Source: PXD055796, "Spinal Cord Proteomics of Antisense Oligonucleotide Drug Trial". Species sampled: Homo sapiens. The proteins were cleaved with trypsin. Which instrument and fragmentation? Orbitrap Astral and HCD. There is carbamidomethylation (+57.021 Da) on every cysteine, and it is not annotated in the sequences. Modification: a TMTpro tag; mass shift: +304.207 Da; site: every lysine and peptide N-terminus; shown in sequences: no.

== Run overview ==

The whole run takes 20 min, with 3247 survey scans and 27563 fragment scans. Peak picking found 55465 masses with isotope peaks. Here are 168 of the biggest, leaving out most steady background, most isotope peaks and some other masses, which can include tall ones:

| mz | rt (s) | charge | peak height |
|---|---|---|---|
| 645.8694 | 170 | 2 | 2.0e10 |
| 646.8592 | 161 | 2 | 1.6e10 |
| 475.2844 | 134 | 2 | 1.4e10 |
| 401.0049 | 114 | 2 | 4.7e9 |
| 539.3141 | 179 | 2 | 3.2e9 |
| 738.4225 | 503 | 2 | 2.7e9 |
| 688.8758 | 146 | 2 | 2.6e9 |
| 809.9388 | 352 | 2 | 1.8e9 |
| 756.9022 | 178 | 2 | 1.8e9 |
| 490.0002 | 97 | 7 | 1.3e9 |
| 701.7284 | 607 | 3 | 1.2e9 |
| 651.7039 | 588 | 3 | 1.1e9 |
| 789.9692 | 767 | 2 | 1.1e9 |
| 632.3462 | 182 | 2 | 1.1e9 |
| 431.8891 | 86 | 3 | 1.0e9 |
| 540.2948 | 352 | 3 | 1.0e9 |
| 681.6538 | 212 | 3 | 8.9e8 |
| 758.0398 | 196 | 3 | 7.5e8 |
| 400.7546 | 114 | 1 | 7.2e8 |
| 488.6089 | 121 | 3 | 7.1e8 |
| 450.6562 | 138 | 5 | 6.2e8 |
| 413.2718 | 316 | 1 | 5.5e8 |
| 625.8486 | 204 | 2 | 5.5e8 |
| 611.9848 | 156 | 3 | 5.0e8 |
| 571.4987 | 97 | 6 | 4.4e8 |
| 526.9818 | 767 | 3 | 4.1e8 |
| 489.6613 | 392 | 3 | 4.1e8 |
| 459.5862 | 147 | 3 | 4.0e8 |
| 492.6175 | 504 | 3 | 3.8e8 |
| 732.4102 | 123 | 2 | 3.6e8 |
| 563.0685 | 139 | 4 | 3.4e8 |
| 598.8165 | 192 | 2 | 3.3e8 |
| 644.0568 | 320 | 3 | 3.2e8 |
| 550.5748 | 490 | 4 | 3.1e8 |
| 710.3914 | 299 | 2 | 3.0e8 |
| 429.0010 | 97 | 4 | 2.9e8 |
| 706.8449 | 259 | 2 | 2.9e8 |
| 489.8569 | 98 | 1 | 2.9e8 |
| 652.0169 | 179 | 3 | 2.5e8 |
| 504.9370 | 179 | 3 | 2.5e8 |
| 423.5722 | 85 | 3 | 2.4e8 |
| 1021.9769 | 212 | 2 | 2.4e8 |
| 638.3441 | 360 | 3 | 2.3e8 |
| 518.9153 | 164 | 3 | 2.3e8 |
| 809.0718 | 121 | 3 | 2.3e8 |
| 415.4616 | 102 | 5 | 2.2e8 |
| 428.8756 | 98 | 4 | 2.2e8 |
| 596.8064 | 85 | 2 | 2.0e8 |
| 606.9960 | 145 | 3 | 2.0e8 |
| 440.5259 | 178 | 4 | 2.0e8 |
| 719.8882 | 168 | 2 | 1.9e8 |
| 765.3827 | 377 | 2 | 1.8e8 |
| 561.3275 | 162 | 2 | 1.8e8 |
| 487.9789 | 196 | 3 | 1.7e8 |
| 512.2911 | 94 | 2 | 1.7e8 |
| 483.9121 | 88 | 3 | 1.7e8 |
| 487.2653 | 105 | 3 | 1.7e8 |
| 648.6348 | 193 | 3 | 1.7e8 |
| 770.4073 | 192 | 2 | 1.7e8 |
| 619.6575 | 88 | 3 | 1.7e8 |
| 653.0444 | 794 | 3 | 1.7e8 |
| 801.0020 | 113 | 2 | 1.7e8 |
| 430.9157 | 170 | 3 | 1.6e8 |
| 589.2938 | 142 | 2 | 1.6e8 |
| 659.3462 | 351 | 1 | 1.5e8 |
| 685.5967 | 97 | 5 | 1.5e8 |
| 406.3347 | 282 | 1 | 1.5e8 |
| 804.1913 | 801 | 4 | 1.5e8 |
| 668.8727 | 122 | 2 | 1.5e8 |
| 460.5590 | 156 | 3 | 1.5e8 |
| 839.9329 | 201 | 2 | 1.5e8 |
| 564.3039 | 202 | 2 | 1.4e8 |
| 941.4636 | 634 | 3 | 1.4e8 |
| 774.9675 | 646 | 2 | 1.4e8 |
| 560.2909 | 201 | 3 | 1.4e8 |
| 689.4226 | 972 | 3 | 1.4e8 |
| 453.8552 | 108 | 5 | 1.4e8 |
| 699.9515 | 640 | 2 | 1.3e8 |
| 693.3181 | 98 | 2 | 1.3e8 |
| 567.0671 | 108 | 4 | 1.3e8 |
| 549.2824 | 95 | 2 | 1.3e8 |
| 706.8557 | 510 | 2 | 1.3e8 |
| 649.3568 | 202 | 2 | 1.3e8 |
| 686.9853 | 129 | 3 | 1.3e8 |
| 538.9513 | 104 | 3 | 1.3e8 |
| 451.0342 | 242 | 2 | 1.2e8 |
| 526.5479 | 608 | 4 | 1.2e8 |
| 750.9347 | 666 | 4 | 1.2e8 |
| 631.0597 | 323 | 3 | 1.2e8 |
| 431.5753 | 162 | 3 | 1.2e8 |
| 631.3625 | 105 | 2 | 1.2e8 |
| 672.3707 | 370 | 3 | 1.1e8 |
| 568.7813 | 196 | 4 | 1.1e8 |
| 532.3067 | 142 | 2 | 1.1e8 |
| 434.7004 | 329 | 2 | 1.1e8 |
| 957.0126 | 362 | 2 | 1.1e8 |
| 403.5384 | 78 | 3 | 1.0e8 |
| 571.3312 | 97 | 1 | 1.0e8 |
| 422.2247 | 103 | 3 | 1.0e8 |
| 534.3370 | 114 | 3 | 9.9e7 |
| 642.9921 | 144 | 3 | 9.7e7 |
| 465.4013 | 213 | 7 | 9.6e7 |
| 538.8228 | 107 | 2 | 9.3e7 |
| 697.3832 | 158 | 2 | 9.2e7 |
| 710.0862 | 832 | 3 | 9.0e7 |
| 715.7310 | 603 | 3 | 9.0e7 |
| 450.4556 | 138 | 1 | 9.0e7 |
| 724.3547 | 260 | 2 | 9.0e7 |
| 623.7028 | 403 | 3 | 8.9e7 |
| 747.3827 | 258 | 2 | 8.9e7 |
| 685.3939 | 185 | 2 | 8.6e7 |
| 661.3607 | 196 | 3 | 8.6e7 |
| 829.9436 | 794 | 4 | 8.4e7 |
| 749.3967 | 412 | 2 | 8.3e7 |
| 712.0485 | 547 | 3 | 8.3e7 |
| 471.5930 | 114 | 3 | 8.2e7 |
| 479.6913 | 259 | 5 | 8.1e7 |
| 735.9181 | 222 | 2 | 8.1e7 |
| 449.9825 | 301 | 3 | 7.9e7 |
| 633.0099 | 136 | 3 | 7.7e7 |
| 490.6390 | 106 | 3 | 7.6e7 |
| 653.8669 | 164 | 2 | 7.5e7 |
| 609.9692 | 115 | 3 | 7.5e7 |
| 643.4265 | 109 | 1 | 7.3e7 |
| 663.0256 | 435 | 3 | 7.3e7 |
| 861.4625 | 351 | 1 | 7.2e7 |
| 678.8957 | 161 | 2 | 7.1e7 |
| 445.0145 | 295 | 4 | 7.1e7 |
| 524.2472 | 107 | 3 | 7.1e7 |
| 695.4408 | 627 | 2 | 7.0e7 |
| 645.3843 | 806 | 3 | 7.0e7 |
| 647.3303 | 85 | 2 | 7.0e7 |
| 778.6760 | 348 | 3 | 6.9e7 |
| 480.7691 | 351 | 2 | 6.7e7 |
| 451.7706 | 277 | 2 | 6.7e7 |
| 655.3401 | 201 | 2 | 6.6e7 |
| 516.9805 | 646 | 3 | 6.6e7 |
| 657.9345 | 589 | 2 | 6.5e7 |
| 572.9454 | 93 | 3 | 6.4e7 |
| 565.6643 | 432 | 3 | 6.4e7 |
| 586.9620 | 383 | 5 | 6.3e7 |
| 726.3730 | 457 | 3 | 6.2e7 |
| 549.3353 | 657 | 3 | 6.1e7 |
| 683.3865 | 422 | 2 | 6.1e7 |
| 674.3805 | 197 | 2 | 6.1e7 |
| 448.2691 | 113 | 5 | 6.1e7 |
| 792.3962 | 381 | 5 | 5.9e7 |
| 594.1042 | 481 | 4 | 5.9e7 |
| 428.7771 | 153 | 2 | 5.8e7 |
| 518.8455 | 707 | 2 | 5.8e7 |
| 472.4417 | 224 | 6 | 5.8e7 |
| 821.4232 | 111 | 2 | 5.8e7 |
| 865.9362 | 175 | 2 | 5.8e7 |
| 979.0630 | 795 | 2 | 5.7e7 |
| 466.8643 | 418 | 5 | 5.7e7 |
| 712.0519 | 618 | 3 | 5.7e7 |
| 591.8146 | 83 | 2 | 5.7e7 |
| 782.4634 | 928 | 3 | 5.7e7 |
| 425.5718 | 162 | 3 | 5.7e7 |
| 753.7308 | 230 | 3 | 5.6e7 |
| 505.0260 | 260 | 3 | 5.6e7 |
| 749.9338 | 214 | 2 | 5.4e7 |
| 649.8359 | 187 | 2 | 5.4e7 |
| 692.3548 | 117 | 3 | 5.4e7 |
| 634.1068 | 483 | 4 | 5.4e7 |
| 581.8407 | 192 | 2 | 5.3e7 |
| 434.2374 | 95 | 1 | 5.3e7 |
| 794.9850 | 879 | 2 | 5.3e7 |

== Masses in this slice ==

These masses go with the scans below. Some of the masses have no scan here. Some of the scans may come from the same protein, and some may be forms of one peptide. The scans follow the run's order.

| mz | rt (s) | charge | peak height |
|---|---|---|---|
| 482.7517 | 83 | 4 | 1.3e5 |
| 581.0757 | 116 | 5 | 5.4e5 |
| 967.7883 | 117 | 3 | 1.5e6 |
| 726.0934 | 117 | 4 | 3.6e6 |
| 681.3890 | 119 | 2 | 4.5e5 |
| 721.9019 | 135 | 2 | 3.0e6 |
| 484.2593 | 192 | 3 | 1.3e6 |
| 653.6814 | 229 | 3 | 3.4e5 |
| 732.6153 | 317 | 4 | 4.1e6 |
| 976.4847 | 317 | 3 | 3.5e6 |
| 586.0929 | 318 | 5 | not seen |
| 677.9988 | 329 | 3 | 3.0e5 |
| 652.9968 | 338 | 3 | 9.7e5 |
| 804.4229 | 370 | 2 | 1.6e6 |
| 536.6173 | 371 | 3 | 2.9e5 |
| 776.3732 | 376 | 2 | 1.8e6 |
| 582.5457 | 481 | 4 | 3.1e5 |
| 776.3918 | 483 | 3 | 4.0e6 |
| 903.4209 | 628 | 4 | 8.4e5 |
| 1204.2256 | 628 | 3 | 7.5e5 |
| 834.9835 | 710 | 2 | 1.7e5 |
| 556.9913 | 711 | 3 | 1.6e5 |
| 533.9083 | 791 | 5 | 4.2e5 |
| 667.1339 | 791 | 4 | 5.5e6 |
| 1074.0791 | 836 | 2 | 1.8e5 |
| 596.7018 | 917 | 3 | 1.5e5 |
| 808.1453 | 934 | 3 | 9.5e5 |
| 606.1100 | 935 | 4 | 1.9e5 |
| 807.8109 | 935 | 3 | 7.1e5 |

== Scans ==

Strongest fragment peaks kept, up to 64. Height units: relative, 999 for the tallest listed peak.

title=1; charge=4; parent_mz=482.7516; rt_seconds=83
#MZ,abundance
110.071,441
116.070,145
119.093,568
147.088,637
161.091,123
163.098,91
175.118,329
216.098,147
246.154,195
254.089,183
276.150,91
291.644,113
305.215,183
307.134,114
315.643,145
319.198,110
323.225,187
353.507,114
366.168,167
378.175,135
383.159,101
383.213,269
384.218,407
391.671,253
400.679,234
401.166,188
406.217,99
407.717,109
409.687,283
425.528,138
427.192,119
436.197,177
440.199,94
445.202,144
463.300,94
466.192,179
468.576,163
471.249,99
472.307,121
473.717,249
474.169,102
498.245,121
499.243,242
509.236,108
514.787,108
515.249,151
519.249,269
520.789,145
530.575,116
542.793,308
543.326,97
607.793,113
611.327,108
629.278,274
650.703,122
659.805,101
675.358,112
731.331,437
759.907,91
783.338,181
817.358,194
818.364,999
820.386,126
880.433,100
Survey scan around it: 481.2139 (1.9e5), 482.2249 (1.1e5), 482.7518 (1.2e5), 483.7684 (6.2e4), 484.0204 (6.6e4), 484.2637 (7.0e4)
Ions assigned: 110.071 is immonium H; 175.118 is y1; 542.793 is y10++; 246.154 is y2; 305.215 is tag ion; 515.249 is b6++; 675.358 is y12++; 611.327 is y11++; 406.217 is y7-NH3++; 543.326 is y5
Ranking:
1) NCQHANAERPTVAR (prob. 90%)

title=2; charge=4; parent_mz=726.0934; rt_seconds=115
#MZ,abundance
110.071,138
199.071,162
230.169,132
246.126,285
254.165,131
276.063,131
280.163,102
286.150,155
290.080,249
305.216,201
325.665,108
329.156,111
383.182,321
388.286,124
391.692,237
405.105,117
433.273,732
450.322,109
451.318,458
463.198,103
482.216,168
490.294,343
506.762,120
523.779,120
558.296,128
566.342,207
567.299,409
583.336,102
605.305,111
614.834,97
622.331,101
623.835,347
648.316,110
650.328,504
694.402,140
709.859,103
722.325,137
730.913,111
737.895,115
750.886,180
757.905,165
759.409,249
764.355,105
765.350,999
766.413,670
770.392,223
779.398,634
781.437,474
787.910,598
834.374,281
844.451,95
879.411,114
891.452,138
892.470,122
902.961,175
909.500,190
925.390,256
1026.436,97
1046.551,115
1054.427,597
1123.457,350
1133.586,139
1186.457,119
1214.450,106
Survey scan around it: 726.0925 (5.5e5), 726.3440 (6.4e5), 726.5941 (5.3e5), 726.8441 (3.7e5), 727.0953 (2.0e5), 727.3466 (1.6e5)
Ions assigned: 765.350 is b4; 433.273 is b1; 779.398 is y12-NH3++; 787.910 is y12++; 1054.427 is b6; 650.328 is b3; 781.437 is y4; 451.318 is y1; 567.299 is y7++; 623.835 is y8++; 490.294 is b2; 925.390 is b5; 290.080 is internal CE; 759.409 is y11++; 566.342 is y2; 305.216 is tag ion; 909.500 is y5; 750.886 is y11-NH3++; 694.402 is y3; 1133.586 is y7; 110.071 is immonium H; 276.063 is internal CD; 558.296 is y7-H2O++; 892.470 is y5-NH3; 523.779 is y6++; 1186.457 is a7; 405.105 is internal DCE; 1046.551 is y6; 329.156 is internal GGGR[Deamidated]; 1214.450 is b7; 622.331 is a3; 614.834 is y8-H2O++; 844.451 is y13++
Ranking:
1) QGCDCECLGGGR[Deamidated]ISHQSQDK (prob. 90%)

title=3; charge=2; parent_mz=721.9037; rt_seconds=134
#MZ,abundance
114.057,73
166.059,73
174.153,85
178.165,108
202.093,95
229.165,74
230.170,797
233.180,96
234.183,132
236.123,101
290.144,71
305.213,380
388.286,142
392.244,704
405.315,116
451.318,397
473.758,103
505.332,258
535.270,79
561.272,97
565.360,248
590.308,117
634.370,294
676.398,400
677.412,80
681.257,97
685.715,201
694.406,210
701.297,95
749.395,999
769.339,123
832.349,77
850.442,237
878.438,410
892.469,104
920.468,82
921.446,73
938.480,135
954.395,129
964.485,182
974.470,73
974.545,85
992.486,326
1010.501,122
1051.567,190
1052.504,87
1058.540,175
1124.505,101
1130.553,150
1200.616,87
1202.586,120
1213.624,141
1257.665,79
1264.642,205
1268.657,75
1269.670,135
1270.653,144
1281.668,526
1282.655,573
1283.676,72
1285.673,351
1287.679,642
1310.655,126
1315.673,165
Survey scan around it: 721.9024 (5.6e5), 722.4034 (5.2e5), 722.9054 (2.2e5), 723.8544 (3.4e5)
Ions assigned: 749.395 is b4; 392.244 is b1; 878.438 is b5; 676.398 is y3-H2O; 451.318 is y1; 305.213 is tag ion; 992.486 is b6; 634.370 is b3; 505.332 is b2; 565.360 is y2; 850.442 is a5; 694.406 is y3; 1051.567 is y6; 964.485 is a6; 938.480 is y5; 920.468 is y5-H2O; 974.470 is b6-H2O; 921.446 is y5-NH3
Ranking:
1) SLEDENK (prob. 99%)

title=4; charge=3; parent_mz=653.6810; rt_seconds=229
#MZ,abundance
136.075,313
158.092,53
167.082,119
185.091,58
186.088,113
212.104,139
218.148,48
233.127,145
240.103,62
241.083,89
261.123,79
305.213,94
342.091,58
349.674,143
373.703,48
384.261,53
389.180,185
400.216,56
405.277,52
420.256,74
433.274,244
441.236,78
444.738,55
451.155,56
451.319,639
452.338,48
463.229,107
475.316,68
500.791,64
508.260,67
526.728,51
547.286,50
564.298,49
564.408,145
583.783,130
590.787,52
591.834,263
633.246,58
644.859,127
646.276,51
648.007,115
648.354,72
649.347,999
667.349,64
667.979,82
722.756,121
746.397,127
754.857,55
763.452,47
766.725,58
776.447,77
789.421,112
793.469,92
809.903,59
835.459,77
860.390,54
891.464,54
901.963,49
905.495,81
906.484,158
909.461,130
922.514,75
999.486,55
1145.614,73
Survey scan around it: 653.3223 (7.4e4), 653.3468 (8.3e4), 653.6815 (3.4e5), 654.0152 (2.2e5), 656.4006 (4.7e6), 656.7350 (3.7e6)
Ions assigned: 649.347 is b3; 451.319 is y1; 136.075 is immonium Y; 433.274 is b1; 389.180 is internal PYQ; 564.408 is y2; 233.127 is internal PY-CO; 909.461 is b5; 746.397 is b4; 648.007 is prec-NH3+++; 305.213 is tag ion; 793.469 is y4; 905.495 is y5-NH3; 261.123 is internal PY; 776.447 is y4-NH3; 922.514 is y5; 633.246 is internal PYQED; 405.277 is a1
Ranking:
1) QTDPYQEDNLK (prob. 99%)

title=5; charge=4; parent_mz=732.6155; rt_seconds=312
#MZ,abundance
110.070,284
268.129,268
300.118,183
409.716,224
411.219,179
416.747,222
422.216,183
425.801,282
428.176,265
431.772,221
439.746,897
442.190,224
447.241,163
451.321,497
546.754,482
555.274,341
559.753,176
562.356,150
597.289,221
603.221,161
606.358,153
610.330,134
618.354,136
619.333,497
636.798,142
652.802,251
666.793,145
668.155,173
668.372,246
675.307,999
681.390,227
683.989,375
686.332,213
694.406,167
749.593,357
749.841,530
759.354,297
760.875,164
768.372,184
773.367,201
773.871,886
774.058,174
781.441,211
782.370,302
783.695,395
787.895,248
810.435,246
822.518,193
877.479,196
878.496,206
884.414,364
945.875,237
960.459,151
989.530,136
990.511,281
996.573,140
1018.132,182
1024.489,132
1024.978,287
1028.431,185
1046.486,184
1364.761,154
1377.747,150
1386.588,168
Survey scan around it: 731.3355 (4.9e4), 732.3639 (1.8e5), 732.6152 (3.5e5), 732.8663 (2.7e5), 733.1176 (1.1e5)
Ions assigned: 675.307 is b8++; 439.746 is y5++; 773.871 is b10-NH3++; 451.321 is y1; 546.754 is b6++; 782.370 is b10++; 1024.978 is b15++; 110.070 is immonium H; 990.511 is y6-NH3; 428.176 is internal PSDQ; 781.441 is y4; 878.496 is y5; 773.367 is b10-H2O++; 300.118 is internal PSD; 694.406 is y3; 960.459 is b14++; 562.356 is y2-NH3; 666.793 is b8-NH3++; 989.530 is y6-H2O
Ranking:
1) MEFHDQQELTPSTAEPSDQK with an M+1 precursor (prob. 90%)

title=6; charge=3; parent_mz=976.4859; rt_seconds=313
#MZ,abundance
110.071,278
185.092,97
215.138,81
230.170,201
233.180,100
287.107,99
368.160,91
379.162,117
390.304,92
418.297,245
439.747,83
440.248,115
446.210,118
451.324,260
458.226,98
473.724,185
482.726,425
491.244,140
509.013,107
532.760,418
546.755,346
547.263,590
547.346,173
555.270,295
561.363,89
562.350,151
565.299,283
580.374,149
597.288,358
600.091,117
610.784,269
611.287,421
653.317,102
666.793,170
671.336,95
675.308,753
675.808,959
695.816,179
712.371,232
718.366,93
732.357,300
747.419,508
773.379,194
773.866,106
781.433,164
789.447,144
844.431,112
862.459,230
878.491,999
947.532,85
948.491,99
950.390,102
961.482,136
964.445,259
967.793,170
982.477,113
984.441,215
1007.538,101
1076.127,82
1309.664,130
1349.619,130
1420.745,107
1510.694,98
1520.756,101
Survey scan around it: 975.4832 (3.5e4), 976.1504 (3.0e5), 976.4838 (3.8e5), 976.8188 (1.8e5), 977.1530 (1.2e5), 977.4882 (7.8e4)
Ions assigned: 878.491 is y5; 675.808 is b8++ M+1; 675.308 is b8++; 482.726 is b5++; 611.287 is b7++ M+1; 546.755 is b6++; 565.299 is b2; 110.071 is immonium H; 610.784 is b7++; 451.324 is y1; 964.445 is b5; 712.371 is b3; 773.379 is b10-H2O++; 473.724 is b5-H2O++; 666.793 is b8-NH3++; 781.433 is y4; 562.350 is y2-NH3; 1349.619 is b8; 440.248 is y5++ M+1; 773.866 is b10-NH3++; 1007.538 is y6; 561.363 is y2-H2O; 439.747 is y5++
Ranking:
1) MEFHDQQELTPSTAEPSDQK with an M+1 precursor (prob. 99%)

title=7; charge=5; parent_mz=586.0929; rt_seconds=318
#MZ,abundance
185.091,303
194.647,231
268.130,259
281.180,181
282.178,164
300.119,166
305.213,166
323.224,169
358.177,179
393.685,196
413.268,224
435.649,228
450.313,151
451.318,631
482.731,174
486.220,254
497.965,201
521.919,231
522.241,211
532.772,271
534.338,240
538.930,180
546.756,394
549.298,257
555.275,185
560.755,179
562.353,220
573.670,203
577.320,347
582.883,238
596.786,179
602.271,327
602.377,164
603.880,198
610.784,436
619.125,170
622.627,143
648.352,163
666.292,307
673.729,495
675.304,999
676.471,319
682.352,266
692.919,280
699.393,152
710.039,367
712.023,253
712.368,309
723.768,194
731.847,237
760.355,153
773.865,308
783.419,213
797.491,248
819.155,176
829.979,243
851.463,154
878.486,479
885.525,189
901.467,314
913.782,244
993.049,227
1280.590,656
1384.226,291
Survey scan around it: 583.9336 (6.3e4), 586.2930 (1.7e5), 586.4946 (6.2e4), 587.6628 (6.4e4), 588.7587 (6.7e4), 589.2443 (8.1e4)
Ions assigned: 675.304 is b8++; 451.318 is y1; 878.486 is y5; 610.784 is b7++; 546.756 is b6++; 602.271 is b7-NH3++; 712.368 is b3; 773.865 is b10-NH3++; 682.352 is y10++; 486.220 is internal PSTAE; 731.847 is b9++; 562.353 is y2-NH3; 482.731 is b5++; 305.213 is tag ion; 300.119 is internal PSD
Ranking:
1) MEFHDQQELTPSTAEPSDQK (prob. 90%)

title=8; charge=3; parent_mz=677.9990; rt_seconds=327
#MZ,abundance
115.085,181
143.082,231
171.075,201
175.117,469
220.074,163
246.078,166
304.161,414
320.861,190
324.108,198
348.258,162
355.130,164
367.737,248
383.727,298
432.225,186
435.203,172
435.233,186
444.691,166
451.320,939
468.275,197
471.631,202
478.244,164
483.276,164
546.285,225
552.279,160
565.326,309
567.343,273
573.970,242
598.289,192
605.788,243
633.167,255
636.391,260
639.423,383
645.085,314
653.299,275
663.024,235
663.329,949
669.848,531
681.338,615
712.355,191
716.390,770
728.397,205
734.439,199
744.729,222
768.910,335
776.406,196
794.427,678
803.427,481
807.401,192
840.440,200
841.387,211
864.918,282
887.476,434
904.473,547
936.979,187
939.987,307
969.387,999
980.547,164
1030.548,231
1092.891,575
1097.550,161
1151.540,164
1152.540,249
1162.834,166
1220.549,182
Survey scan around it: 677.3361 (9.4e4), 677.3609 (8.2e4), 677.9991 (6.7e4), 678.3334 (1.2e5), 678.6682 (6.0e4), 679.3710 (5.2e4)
Ions assigned: 663.329 is b4-H2O; 716.390 is y6; 794.427 is b5; 681.338 is b4; 904.473 is y8; 803.427 is y7; 175.117 is y1; 304.161 is y2; 546.285 is y4; 776.406 is b5-H2O; 1220.549 is y11-H2O; 1151.540 is y10
Ranking:
1) DSSSLSSCTSGILEER (prob. 99%)

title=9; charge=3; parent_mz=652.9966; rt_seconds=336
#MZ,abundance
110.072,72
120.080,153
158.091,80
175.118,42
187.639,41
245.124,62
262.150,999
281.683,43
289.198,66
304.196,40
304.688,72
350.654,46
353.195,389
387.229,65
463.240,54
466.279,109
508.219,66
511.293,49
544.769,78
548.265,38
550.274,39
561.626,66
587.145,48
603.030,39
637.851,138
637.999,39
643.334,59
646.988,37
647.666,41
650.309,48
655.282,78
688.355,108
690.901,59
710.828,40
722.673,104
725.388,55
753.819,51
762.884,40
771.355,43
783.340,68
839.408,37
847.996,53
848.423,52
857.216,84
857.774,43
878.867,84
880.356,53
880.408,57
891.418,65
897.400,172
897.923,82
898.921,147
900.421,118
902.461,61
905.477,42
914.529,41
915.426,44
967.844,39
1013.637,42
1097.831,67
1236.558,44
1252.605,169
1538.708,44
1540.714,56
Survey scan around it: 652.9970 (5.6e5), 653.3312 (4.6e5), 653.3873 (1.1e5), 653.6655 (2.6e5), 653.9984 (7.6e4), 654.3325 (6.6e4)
Ions assigned: 262.150 is y2; 353.195 is b3++; 897.400 is y7; 1252.605 is y10; 120.080 is immonium F; 466.279 is b5++; 688.355 is b3-NH3; 158.091 is y1-NH3; 655.282 is y5; 783.340 is y6; 508.219 is y4; 245.124 is y2-NH3; 643.334 is b8-NH3++; 725.388 is b9++; 880.356 is y7-NH3; 848.423 is b11++; 175.118 is y1; 914.529 is b5-NH3; 646.988 is prec-H2O+++; 839.408 is b11-H2O++
Ranking:
1) REDILENQFMDSR (prob. 99%)

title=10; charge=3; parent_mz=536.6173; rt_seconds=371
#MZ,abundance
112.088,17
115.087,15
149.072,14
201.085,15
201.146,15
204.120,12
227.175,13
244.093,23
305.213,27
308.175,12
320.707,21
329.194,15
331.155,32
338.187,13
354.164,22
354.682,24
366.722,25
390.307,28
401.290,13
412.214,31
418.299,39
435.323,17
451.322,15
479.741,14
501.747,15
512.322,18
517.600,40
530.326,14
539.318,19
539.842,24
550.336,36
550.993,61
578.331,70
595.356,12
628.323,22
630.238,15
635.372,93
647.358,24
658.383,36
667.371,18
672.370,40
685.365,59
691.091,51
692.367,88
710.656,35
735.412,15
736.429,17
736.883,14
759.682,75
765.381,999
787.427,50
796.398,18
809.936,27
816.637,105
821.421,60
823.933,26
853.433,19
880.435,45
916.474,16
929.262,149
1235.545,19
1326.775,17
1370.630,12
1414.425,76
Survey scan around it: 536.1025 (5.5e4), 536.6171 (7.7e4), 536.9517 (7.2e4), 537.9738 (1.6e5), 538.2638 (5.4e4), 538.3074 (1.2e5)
Ions assigned: 692.367 is b3; 578.331 is b2; 821.421 is b4; 787.427 is y6; 418.299 is b1; 550.336 is a2; 658.383 is y5; 390.307 is a1; 305.213 is tag ion; 512.322 is y4-H2O; 112.088 is immonium R-NH3; 916.474 is y7; 201.146 is y3++; 530.326 is y4; 401.290 is y3
Ranking:
1) LCNEEQELLR (prob. 99%)

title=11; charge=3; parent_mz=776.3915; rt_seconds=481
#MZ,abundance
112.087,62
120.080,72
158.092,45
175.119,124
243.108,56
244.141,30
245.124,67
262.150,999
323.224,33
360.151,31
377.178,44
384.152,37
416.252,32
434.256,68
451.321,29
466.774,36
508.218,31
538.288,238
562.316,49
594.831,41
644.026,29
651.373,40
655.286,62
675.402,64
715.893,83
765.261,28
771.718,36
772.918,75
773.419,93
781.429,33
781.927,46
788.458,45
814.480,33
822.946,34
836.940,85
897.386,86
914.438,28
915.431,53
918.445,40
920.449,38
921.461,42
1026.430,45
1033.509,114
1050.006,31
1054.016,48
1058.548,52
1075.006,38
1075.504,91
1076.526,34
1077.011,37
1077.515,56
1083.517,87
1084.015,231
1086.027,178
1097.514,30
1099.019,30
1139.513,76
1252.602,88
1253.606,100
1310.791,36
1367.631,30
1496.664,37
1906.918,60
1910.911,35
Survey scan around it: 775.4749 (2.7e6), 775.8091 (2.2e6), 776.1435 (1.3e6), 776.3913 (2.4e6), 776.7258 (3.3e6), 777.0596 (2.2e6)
Against scan 9, this peptide measures about 370.18 Da heavier. The peaks in common include that scan's y1, y2, y4, y5, y7 and y10. Moved by the same mass, divided by the ion's charge: that scan's b3++ to 538.288 (b6++ here), b5++ to 651.373 (b8++ here), b11++ to 1033.509 (b14++ here).
Ions assigned: 262.150 is y2; 538.288 is b6++; 175.119 is y1; 1033.509 is b14++; 1253.606 is y10 M+1; 773.419 is b10++ M+1; 1252.602 is y10; 897.386 is y7; 836.940 is b11++; 715.893 is b9++; 1139.513 is y9; 772.918 is b10++; 120.080 is immonium F; 434.256 is b1; 245.124 is y2-NH3; 675.402 is b3; 112.087 is immonium R-NH3; 655.286 is y5; 243.108 is internal NQ; 1058.548 is b6-NH3; 562.316 is b2; 1026.430 is y8; 158.092 is y1-NH3; 377.178 is y3; 594.831 is b7++; 651.373 is b8++; 1496.664 is y12; 814.480 is b4-NH3; 416.252 is b4++; 508.218 is y4; 360.151 is y3-NH3; 1367.631 is y11; 244.141 is y2-H2O
Ranking:
1) EQIREDILENQFMDSR (prob. 99%)

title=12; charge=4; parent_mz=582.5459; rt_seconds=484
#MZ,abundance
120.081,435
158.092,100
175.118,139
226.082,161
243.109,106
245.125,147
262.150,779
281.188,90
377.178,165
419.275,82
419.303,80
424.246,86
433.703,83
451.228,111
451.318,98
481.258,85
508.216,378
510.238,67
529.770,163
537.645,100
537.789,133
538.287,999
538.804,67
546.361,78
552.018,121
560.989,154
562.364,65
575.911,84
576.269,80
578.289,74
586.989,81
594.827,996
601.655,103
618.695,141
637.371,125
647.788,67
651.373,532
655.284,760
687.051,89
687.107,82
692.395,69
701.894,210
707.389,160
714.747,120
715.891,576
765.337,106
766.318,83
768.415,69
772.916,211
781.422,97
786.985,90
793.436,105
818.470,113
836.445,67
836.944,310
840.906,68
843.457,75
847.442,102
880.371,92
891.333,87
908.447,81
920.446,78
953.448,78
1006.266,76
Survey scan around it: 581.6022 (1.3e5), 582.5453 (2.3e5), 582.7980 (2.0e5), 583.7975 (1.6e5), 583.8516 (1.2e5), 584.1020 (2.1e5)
Same neutral mass as scan 11, in a different charge state and at about the same time. Shared peaks include scan 11's b9++, b10++, b11++, y1, y2, y3, y4 and y5.
Ions assigned: 538.287 is b6++; 594.827 is b7++; 262.150 is y2; 655.284 is y5; 715.891 is b9++; 651.373 is b8++; 120.081 is immonium F; 508.216 is y4; 836.944 is b11++; 772.916 is b10++; 377.178 is y3; 529.770 is b6-NH3++; 707.389 is b9-NH3++; 245.125 is y2-NH3; 175.118 is y1; 765.337 is y6-H2O; 243.109 is internal NQ; 158.092 is y1-NH3; 880.371 is y7-NH3; 766.318 is y6-NH3; 578.289 is prec-NH3++++
Ranking:
1) EQIREDILENQFMDSR (prob. 99%)

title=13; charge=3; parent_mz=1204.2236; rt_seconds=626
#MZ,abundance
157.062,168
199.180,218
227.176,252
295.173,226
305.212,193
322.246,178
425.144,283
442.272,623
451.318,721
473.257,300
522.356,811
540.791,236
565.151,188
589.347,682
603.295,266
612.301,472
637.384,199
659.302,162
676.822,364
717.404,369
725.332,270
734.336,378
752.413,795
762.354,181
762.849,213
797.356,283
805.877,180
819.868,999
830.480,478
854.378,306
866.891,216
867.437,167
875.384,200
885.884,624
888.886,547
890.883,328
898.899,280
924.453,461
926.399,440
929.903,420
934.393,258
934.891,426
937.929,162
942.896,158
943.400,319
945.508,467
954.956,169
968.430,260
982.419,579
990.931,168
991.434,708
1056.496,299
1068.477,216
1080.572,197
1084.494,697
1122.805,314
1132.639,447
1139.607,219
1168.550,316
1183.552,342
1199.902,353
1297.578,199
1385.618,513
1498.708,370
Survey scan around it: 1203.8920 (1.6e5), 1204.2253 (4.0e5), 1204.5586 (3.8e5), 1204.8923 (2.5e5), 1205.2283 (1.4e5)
Ions assigned: 819.868 is b11++; 522.356 is y2; 752.413 is y4; 451.318 is y1; 991.434 is b14-NH3++; 1084.494 is y7; 589.347 is b2; 442.272 is b1; 1385.618 is y10; 830.480 is b4; 612.301 is b7++; 945.508 is b5; 924.453 is y6; 934.891 is b13-NH3++; 734.336 is b9++; 1498.708 is y11; 717.404 is b3; 676.822 is b8++; 1183.552 is y8; 890.883 is b12-H2O++; 943.400 is b13++; 473.257 is b5++; 1056.496 is b15++; 725.332 is b9-H2O++; 603.295 is b7-H2O++; 934.393 is b13-H2O++; 227.176 is internal LI; 295.173 is b2++; 199.180 is internal LI-CO; 762.849 is b10++; 637.384 is y3; 305.212 is tag ion; 990.931 is b14-H2O++; 867.437 is y5
Ranking:
1) HFQIDYDEDGNCSLIISDVCGDDDAK with an M+1 precursor (prob. 99%)

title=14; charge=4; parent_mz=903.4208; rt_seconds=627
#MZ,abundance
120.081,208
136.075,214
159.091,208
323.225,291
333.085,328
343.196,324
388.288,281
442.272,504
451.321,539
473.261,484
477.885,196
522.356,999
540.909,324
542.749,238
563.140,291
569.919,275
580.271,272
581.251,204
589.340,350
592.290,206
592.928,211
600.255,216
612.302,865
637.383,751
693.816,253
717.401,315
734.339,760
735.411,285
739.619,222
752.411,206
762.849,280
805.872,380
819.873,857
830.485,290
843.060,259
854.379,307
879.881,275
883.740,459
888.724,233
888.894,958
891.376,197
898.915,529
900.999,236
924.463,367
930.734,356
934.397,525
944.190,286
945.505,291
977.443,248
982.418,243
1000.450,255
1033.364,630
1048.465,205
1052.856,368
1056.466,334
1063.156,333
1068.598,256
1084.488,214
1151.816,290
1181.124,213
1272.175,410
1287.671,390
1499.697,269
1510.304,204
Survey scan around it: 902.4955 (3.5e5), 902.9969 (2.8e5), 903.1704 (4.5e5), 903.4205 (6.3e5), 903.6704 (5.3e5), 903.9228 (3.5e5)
Ions assigned: 522.356 is y2; 612.302 is b7++; 819.873 is b11++; 734.339 is b9++; 637.383 is y3; 451.321 is y1; 898.915 is prec-NH3++++; 934.397 is b13-H2O++; 442.272 is b1; 473.261 is b5++; 924.463 is y6; 589.340 is b2; 333.085 is internal CGD; 717.401 is b3; 945.505 is b5; 830.485 is b4; 762.849 is b10++; 542.749 is y7++; 1084.488 is y7; 136.075 is immonium Y; 120.081 is immonium F; 592.290 is y8++; 752.411 is y4; 891.376 is b12-NH3++
Ranking:
1) HFQIDYDEDGNCSLIISDVCGDDDAK with an M+1 precursor (prob. 99%)

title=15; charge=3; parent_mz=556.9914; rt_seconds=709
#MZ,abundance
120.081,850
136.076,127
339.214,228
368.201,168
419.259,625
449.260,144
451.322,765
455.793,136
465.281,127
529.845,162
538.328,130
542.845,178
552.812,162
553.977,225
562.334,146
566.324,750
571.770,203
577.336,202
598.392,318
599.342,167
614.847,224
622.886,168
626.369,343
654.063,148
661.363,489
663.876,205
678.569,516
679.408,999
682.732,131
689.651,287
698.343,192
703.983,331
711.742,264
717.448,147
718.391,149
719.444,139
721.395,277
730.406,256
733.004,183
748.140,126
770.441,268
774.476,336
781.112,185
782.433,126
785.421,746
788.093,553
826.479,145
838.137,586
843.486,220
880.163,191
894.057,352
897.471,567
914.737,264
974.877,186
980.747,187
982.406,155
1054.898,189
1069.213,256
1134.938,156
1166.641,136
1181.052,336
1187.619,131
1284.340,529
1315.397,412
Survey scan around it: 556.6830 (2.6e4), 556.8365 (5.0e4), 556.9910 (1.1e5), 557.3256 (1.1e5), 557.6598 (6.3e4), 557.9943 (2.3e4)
Ions assigned: 679.408 is b3; 120.081 is immonium F; 451.322 is y1; 566.324 is b2; 419.259 is b1; 598.392 is y2; 843.486 is y5; 826.479 is b4; 538.328 is a2
Ranking:
1) NFLFASSFK (prob. 99%)

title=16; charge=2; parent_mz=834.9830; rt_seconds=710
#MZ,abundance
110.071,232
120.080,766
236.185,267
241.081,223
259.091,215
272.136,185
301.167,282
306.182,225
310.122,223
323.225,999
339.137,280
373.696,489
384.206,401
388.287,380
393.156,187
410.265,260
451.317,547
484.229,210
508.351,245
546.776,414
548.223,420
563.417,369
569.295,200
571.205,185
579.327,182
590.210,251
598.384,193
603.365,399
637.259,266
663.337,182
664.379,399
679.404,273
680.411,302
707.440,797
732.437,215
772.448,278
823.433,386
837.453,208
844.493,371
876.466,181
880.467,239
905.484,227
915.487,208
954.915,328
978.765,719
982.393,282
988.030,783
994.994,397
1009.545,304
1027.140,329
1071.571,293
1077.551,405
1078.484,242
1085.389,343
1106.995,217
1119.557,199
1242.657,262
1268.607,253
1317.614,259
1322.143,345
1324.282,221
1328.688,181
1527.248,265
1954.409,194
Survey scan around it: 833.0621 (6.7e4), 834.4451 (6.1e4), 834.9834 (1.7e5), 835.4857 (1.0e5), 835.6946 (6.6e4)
The same neutral mass as scan 15, at another charge and at about the same time. Shared peaks include that scan's b3, y1 and y2.
Ions assigned: 120.080 is immonium F; 451.317 is y1; 1071.571 is b7; 772.448 is y4; 679.404 is b3; 598.384 is y2
Ranking:
1) NFLFASSFK (prob. 90%)

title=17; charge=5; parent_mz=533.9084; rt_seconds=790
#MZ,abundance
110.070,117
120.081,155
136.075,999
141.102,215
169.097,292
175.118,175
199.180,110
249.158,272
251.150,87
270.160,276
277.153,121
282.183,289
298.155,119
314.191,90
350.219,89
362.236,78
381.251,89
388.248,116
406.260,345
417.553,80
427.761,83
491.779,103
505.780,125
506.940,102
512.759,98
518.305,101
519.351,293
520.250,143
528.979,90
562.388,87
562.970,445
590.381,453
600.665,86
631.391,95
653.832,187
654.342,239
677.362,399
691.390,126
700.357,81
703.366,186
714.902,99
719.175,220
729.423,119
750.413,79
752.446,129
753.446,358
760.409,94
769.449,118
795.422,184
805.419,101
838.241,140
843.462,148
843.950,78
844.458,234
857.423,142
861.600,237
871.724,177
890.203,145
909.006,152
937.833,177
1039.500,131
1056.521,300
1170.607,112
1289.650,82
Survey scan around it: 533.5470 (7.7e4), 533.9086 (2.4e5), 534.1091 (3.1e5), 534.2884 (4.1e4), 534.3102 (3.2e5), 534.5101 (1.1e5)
Ions assigned: 136.075 is immonium Y; 590.381 is b3; 562.970 is y14+++; 677.362 is y5; 753.446 is b4; 406.260 is b1; 1056.521 is y8; 519.351 is b2; 169.097 is internal PA; 249.158 is internal YL-CO; 141.102 is internal PA-CO; 653.832 is y10++; 703.366 is y11++; 795.422 is y13++; 175.118 is y1; 520.250 is y8-NH3++; 1039.500 is y8-NH3; 277.153 is internal YL; 110.070 is immonium H; 506.940 is y12+++; 518.305 is internal PAIVH; 805.419 is y6; 631.391 is internal PAIVHI; 381.251 is internal PAIV; 350.219 is internal IVH; 251.150 is internal HI; 562.388 is a3; 600.665 is y15+++; 1289.650 is y10-NH3; 843.950 is y14++
Ranking:
1) TLAYLLPAIVHINHQPYLER (prob. 99%)

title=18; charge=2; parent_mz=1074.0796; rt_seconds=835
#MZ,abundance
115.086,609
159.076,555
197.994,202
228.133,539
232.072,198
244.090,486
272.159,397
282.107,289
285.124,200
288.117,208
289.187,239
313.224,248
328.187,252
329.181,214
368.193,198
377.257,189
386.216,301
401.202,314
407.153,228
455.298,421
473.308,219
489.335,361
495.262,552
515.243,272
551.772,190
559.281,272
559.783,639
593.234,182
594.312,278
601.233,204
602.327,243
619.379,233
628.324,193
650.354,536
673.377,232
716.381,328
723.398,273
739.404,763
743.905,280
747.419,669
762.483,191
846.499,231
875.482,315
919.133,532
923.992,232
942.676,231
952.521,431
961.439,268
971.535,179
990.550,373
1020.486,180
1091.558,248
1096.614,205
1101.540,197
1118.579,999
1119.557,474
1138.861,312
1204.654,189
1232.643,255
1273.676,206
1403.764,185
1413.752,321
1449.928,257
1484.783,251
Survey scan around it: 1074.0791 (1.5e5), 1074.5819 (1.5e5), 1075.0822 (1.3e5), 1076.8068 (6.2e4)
Ions assigned: 1118.579 is b7; 747.419 is b4; 159.076 is y1-NH3; 228.133 is internal LGG; 272.159 is y2-NH3; 489.335 is b2; 716.381 is y7; 1413.752 is b10-H2O; 875.482 is b5; 401.202 is internal LSAE; 1484.783 is b11-H2O; 289.187 is y2; 329.181 is y3-NH3; 288.117 is internal SAE; 1101.540 is b7-NH3; 628.324 is y6-NH3
Ranking:
1) ALEEQNELLSAELGGLR[Deamidated] (prob. 40%)

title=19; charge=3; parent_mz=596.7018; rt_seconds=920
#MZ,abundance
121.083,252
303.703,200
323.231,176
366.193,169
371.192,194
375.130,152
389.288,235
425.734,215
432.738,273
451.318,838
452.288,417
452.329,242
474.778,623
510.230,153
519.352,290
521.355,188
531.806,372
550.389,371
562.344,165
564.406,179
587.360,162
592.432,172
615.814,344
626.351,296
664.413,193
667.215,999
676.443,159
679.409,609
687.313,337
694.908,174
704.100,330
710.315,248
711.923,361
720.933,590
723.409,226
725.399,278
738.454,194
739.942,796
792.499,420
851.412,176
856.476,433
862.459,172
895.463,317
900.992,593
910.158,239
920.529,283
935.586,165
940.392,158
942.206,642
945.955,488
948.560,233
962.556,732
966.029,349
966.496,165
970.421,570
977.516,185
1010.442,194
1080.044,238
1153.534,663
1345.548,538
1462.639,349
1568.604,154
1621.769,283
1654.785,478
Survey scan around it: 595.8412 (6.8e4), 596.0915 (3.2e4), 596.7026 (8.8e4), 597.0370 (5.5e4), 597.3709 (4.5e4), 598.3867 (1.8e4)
Ions assigned: 451.318 is y1; 679.409 is b3; 792.499 is b4; 452.288 is b1; 550.389 is y2
Ranking:
1) FINLALFDVK (prob. 65%)

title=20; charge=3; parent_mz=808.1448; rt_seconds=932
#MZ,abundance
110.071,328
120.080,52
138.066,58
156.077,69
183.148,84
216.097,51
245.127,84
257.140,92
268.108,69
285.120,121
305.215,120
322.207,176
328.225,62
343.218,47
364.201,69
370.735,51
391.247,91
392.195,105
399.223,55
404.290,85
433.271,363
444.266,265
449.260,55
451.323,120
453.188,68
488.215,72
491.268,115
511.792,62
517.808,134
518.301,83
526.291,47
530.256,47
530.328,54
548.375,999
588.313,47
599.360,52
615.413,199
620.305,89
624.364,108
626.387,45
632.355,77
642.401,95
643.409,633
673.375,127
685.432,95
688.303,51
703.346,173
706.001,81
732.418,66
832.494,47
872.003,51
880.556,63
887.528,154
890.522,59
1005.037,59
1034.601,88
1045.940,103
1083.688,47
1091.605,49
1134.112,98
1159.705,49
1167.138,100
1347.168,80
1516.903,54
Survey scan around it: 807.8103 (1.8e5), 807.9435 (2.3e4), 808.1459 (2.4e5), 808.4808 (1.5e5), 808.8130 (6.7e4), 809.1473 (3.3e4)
Ions assigned: 548.375 is y2; 643.409 is b3; 433.271 is b1; 110.071 is immonium H; 615.413 is a3; 887.528 is b5; 305.215 is tag ion; 451.323 is y1; 491.268 is internal PFFV; 392.195 is internal PFF; 685.432 is y3; 620.305 is internal PFFVE; 1034.601 is b6; 245.127 is internal PF; 328.225 is internal TLI; 530.328 is b2; 1516.903 is y10-H2O; 120.080 is immonium F; 1159.705 is y7; 343.218 is y3++; 832.494 is y4; 626.387 is b3-NH3
Ranking:
1) QPIPFFVETLIFHPK with an M+1 precursor (prob. 99%)

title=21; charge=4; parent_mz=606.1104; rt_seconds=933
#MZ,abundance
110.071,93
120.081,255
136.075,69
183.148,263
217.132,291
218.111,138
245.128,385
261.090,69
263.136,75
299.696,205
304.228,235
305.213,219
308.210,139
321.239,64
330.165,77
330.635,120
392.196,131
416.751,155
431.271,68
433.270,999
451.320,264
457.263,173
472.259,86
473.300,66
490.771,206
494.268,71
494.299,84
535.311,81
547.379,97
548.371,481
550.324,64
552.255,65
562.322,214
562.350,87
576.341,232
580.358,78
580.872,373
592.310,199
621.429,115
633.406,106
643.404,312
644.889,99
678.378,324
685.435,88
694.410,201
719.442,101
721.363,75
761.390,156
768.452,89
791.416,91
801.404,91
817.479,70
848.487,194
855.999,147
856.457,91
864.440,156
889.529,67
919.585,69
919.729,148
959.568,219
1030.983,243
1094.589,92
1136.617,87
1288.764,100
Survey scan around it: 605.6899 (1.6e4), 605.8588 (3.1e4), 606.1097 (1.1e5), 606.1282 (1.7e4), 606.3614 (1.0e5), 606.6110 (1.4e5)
Ions assigned: 433.270 is b1; 548.371 is y2; 643.404 is b3; 451.320 is y1; 120.081 is immonium F; 305.213 is tag ion; 694.410 is y9++; 457.263 is internal ETLI; 416.751 is y4++; 392.196 is internal PFF; 1288.764 is y8; 644.889 is y8++; 110.071 is immonium H; 685.435 is y3; 580.358 is y7++; 330.165 is internal VET; 473.300 is y5++
Ranking:
1) QPIPFFVETLIFHPK (prob. 99%)

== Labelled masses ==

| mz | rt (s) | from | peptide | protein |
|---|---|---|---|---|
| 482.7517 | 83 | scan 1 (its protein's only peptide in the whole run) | NCQHANAERPTVAR | UTP18 (rests on one peptide) |
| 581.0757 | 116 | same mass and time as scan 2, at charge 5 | QGCDCECLGGGR[Deamidated]ISHQSQDK | PHPT1 |
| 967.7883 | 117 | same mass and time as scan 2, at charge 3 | QGCDCECLGGGR[Deamidated]ISHQSQDK | PHPT1 |
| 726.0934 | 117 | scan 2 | QGCDCECLGGGR[Deamidated]ISHQSQDK | PHPT1 |
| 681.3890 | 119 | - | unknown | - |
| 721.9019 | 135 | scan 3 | SLEDENK | NES |
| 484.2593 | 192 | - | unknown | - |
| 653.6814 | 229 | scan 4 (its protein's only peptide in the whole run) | QTDPYQEDNLK | AZI2 (rests on one peptide) |
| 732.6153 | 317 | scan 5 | MEFHDQQELTPSTAEPSDQK with an M+1 precursor | MAP2 |
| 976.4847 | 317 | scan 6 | MEFHDQQELTPSTAEPSDQK with an M+1 precursor | MAP2 |
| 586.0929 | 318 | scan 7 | MEFHDQQELTPSTAEPSDQK | MAP2 |
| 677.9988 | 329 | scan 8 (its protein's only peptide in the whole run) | DSSSLSSCTSGILEER | CDC42EP4 (rests on one peptide) |
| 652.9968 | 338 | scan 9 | REDILENQFMDSR | GSTM2 |
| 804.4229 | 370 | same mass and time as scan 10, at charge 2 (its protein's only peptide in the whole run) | LCNEEQELLR | CDC16 (rests on one peptide) |
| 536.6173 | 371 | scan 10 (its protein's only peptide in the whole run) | LCNEEQELLR | CDC16 (rests on one peptide) |
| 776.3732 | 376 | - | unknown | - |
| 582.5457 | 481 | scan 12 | EQIREDILENQFMDSR | GSTM2 |
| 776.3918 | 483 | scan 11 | EQIREDILENQFMDSR | GSTM2 |
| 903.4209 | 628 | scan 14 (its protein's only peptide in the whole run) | HFQIDYDEDGNCSLIISDVCGDDDAK with an M+1 precursor | MYLK (rests on one peptide) |
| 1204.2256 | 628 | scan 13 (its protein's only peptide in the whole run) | HFQIDYDEDGNCSLIISDVCGDDDAK with an M+1 precursor | MYLK (rests on one peptide) |
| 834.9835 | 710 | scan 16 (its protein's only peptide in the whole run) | NFLFASSFK | LGI1 (rests on one peptide) |
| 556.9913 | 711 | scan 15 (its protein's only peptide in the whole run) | NFLFASSFK | LGI1 (rests on one peptide) |
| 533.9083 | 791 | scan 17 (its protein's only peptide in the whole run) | TLAYLLPAIVHINHQPYLER | DDX17 (rests on one peptide) |
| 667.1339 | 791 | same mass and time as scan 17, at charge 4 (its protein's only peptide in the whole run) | TLAYLLPAIVHINHQPYLER | DDX17 (rests on one peptide) |
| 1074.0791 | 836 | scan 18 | ALEEQNELLSAELGGLR[Deamidated] (only a guess) | NES, if the peptide is right |
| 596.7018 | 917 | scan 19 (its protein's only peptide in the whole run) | FINLALFDVK (uncertain) | DOCK11, if the peptide is right (rests on one peptide) |
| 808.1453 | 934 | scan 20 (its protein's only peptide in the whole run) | QPIPFFVETLIFHPK with an M+1 precursor | SORCS2 (rests on one peptide) |
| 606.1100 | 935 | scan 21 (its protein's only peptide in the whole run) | QPIPFFVETLIFHPK | SORCS2 (rests on one peptide) |
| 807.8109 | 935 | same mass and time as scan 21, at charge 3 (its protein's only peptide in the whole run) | QPIPFFVETLIFHPK | SORCS2 (rests on one peptide) |

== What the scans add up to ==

- Scans 9, 11 and 12: 2 peptides of Glutathione S-transferase Mu 2 (GSTM2, P28161). These scans cover residues 93-108 of its 218 residues.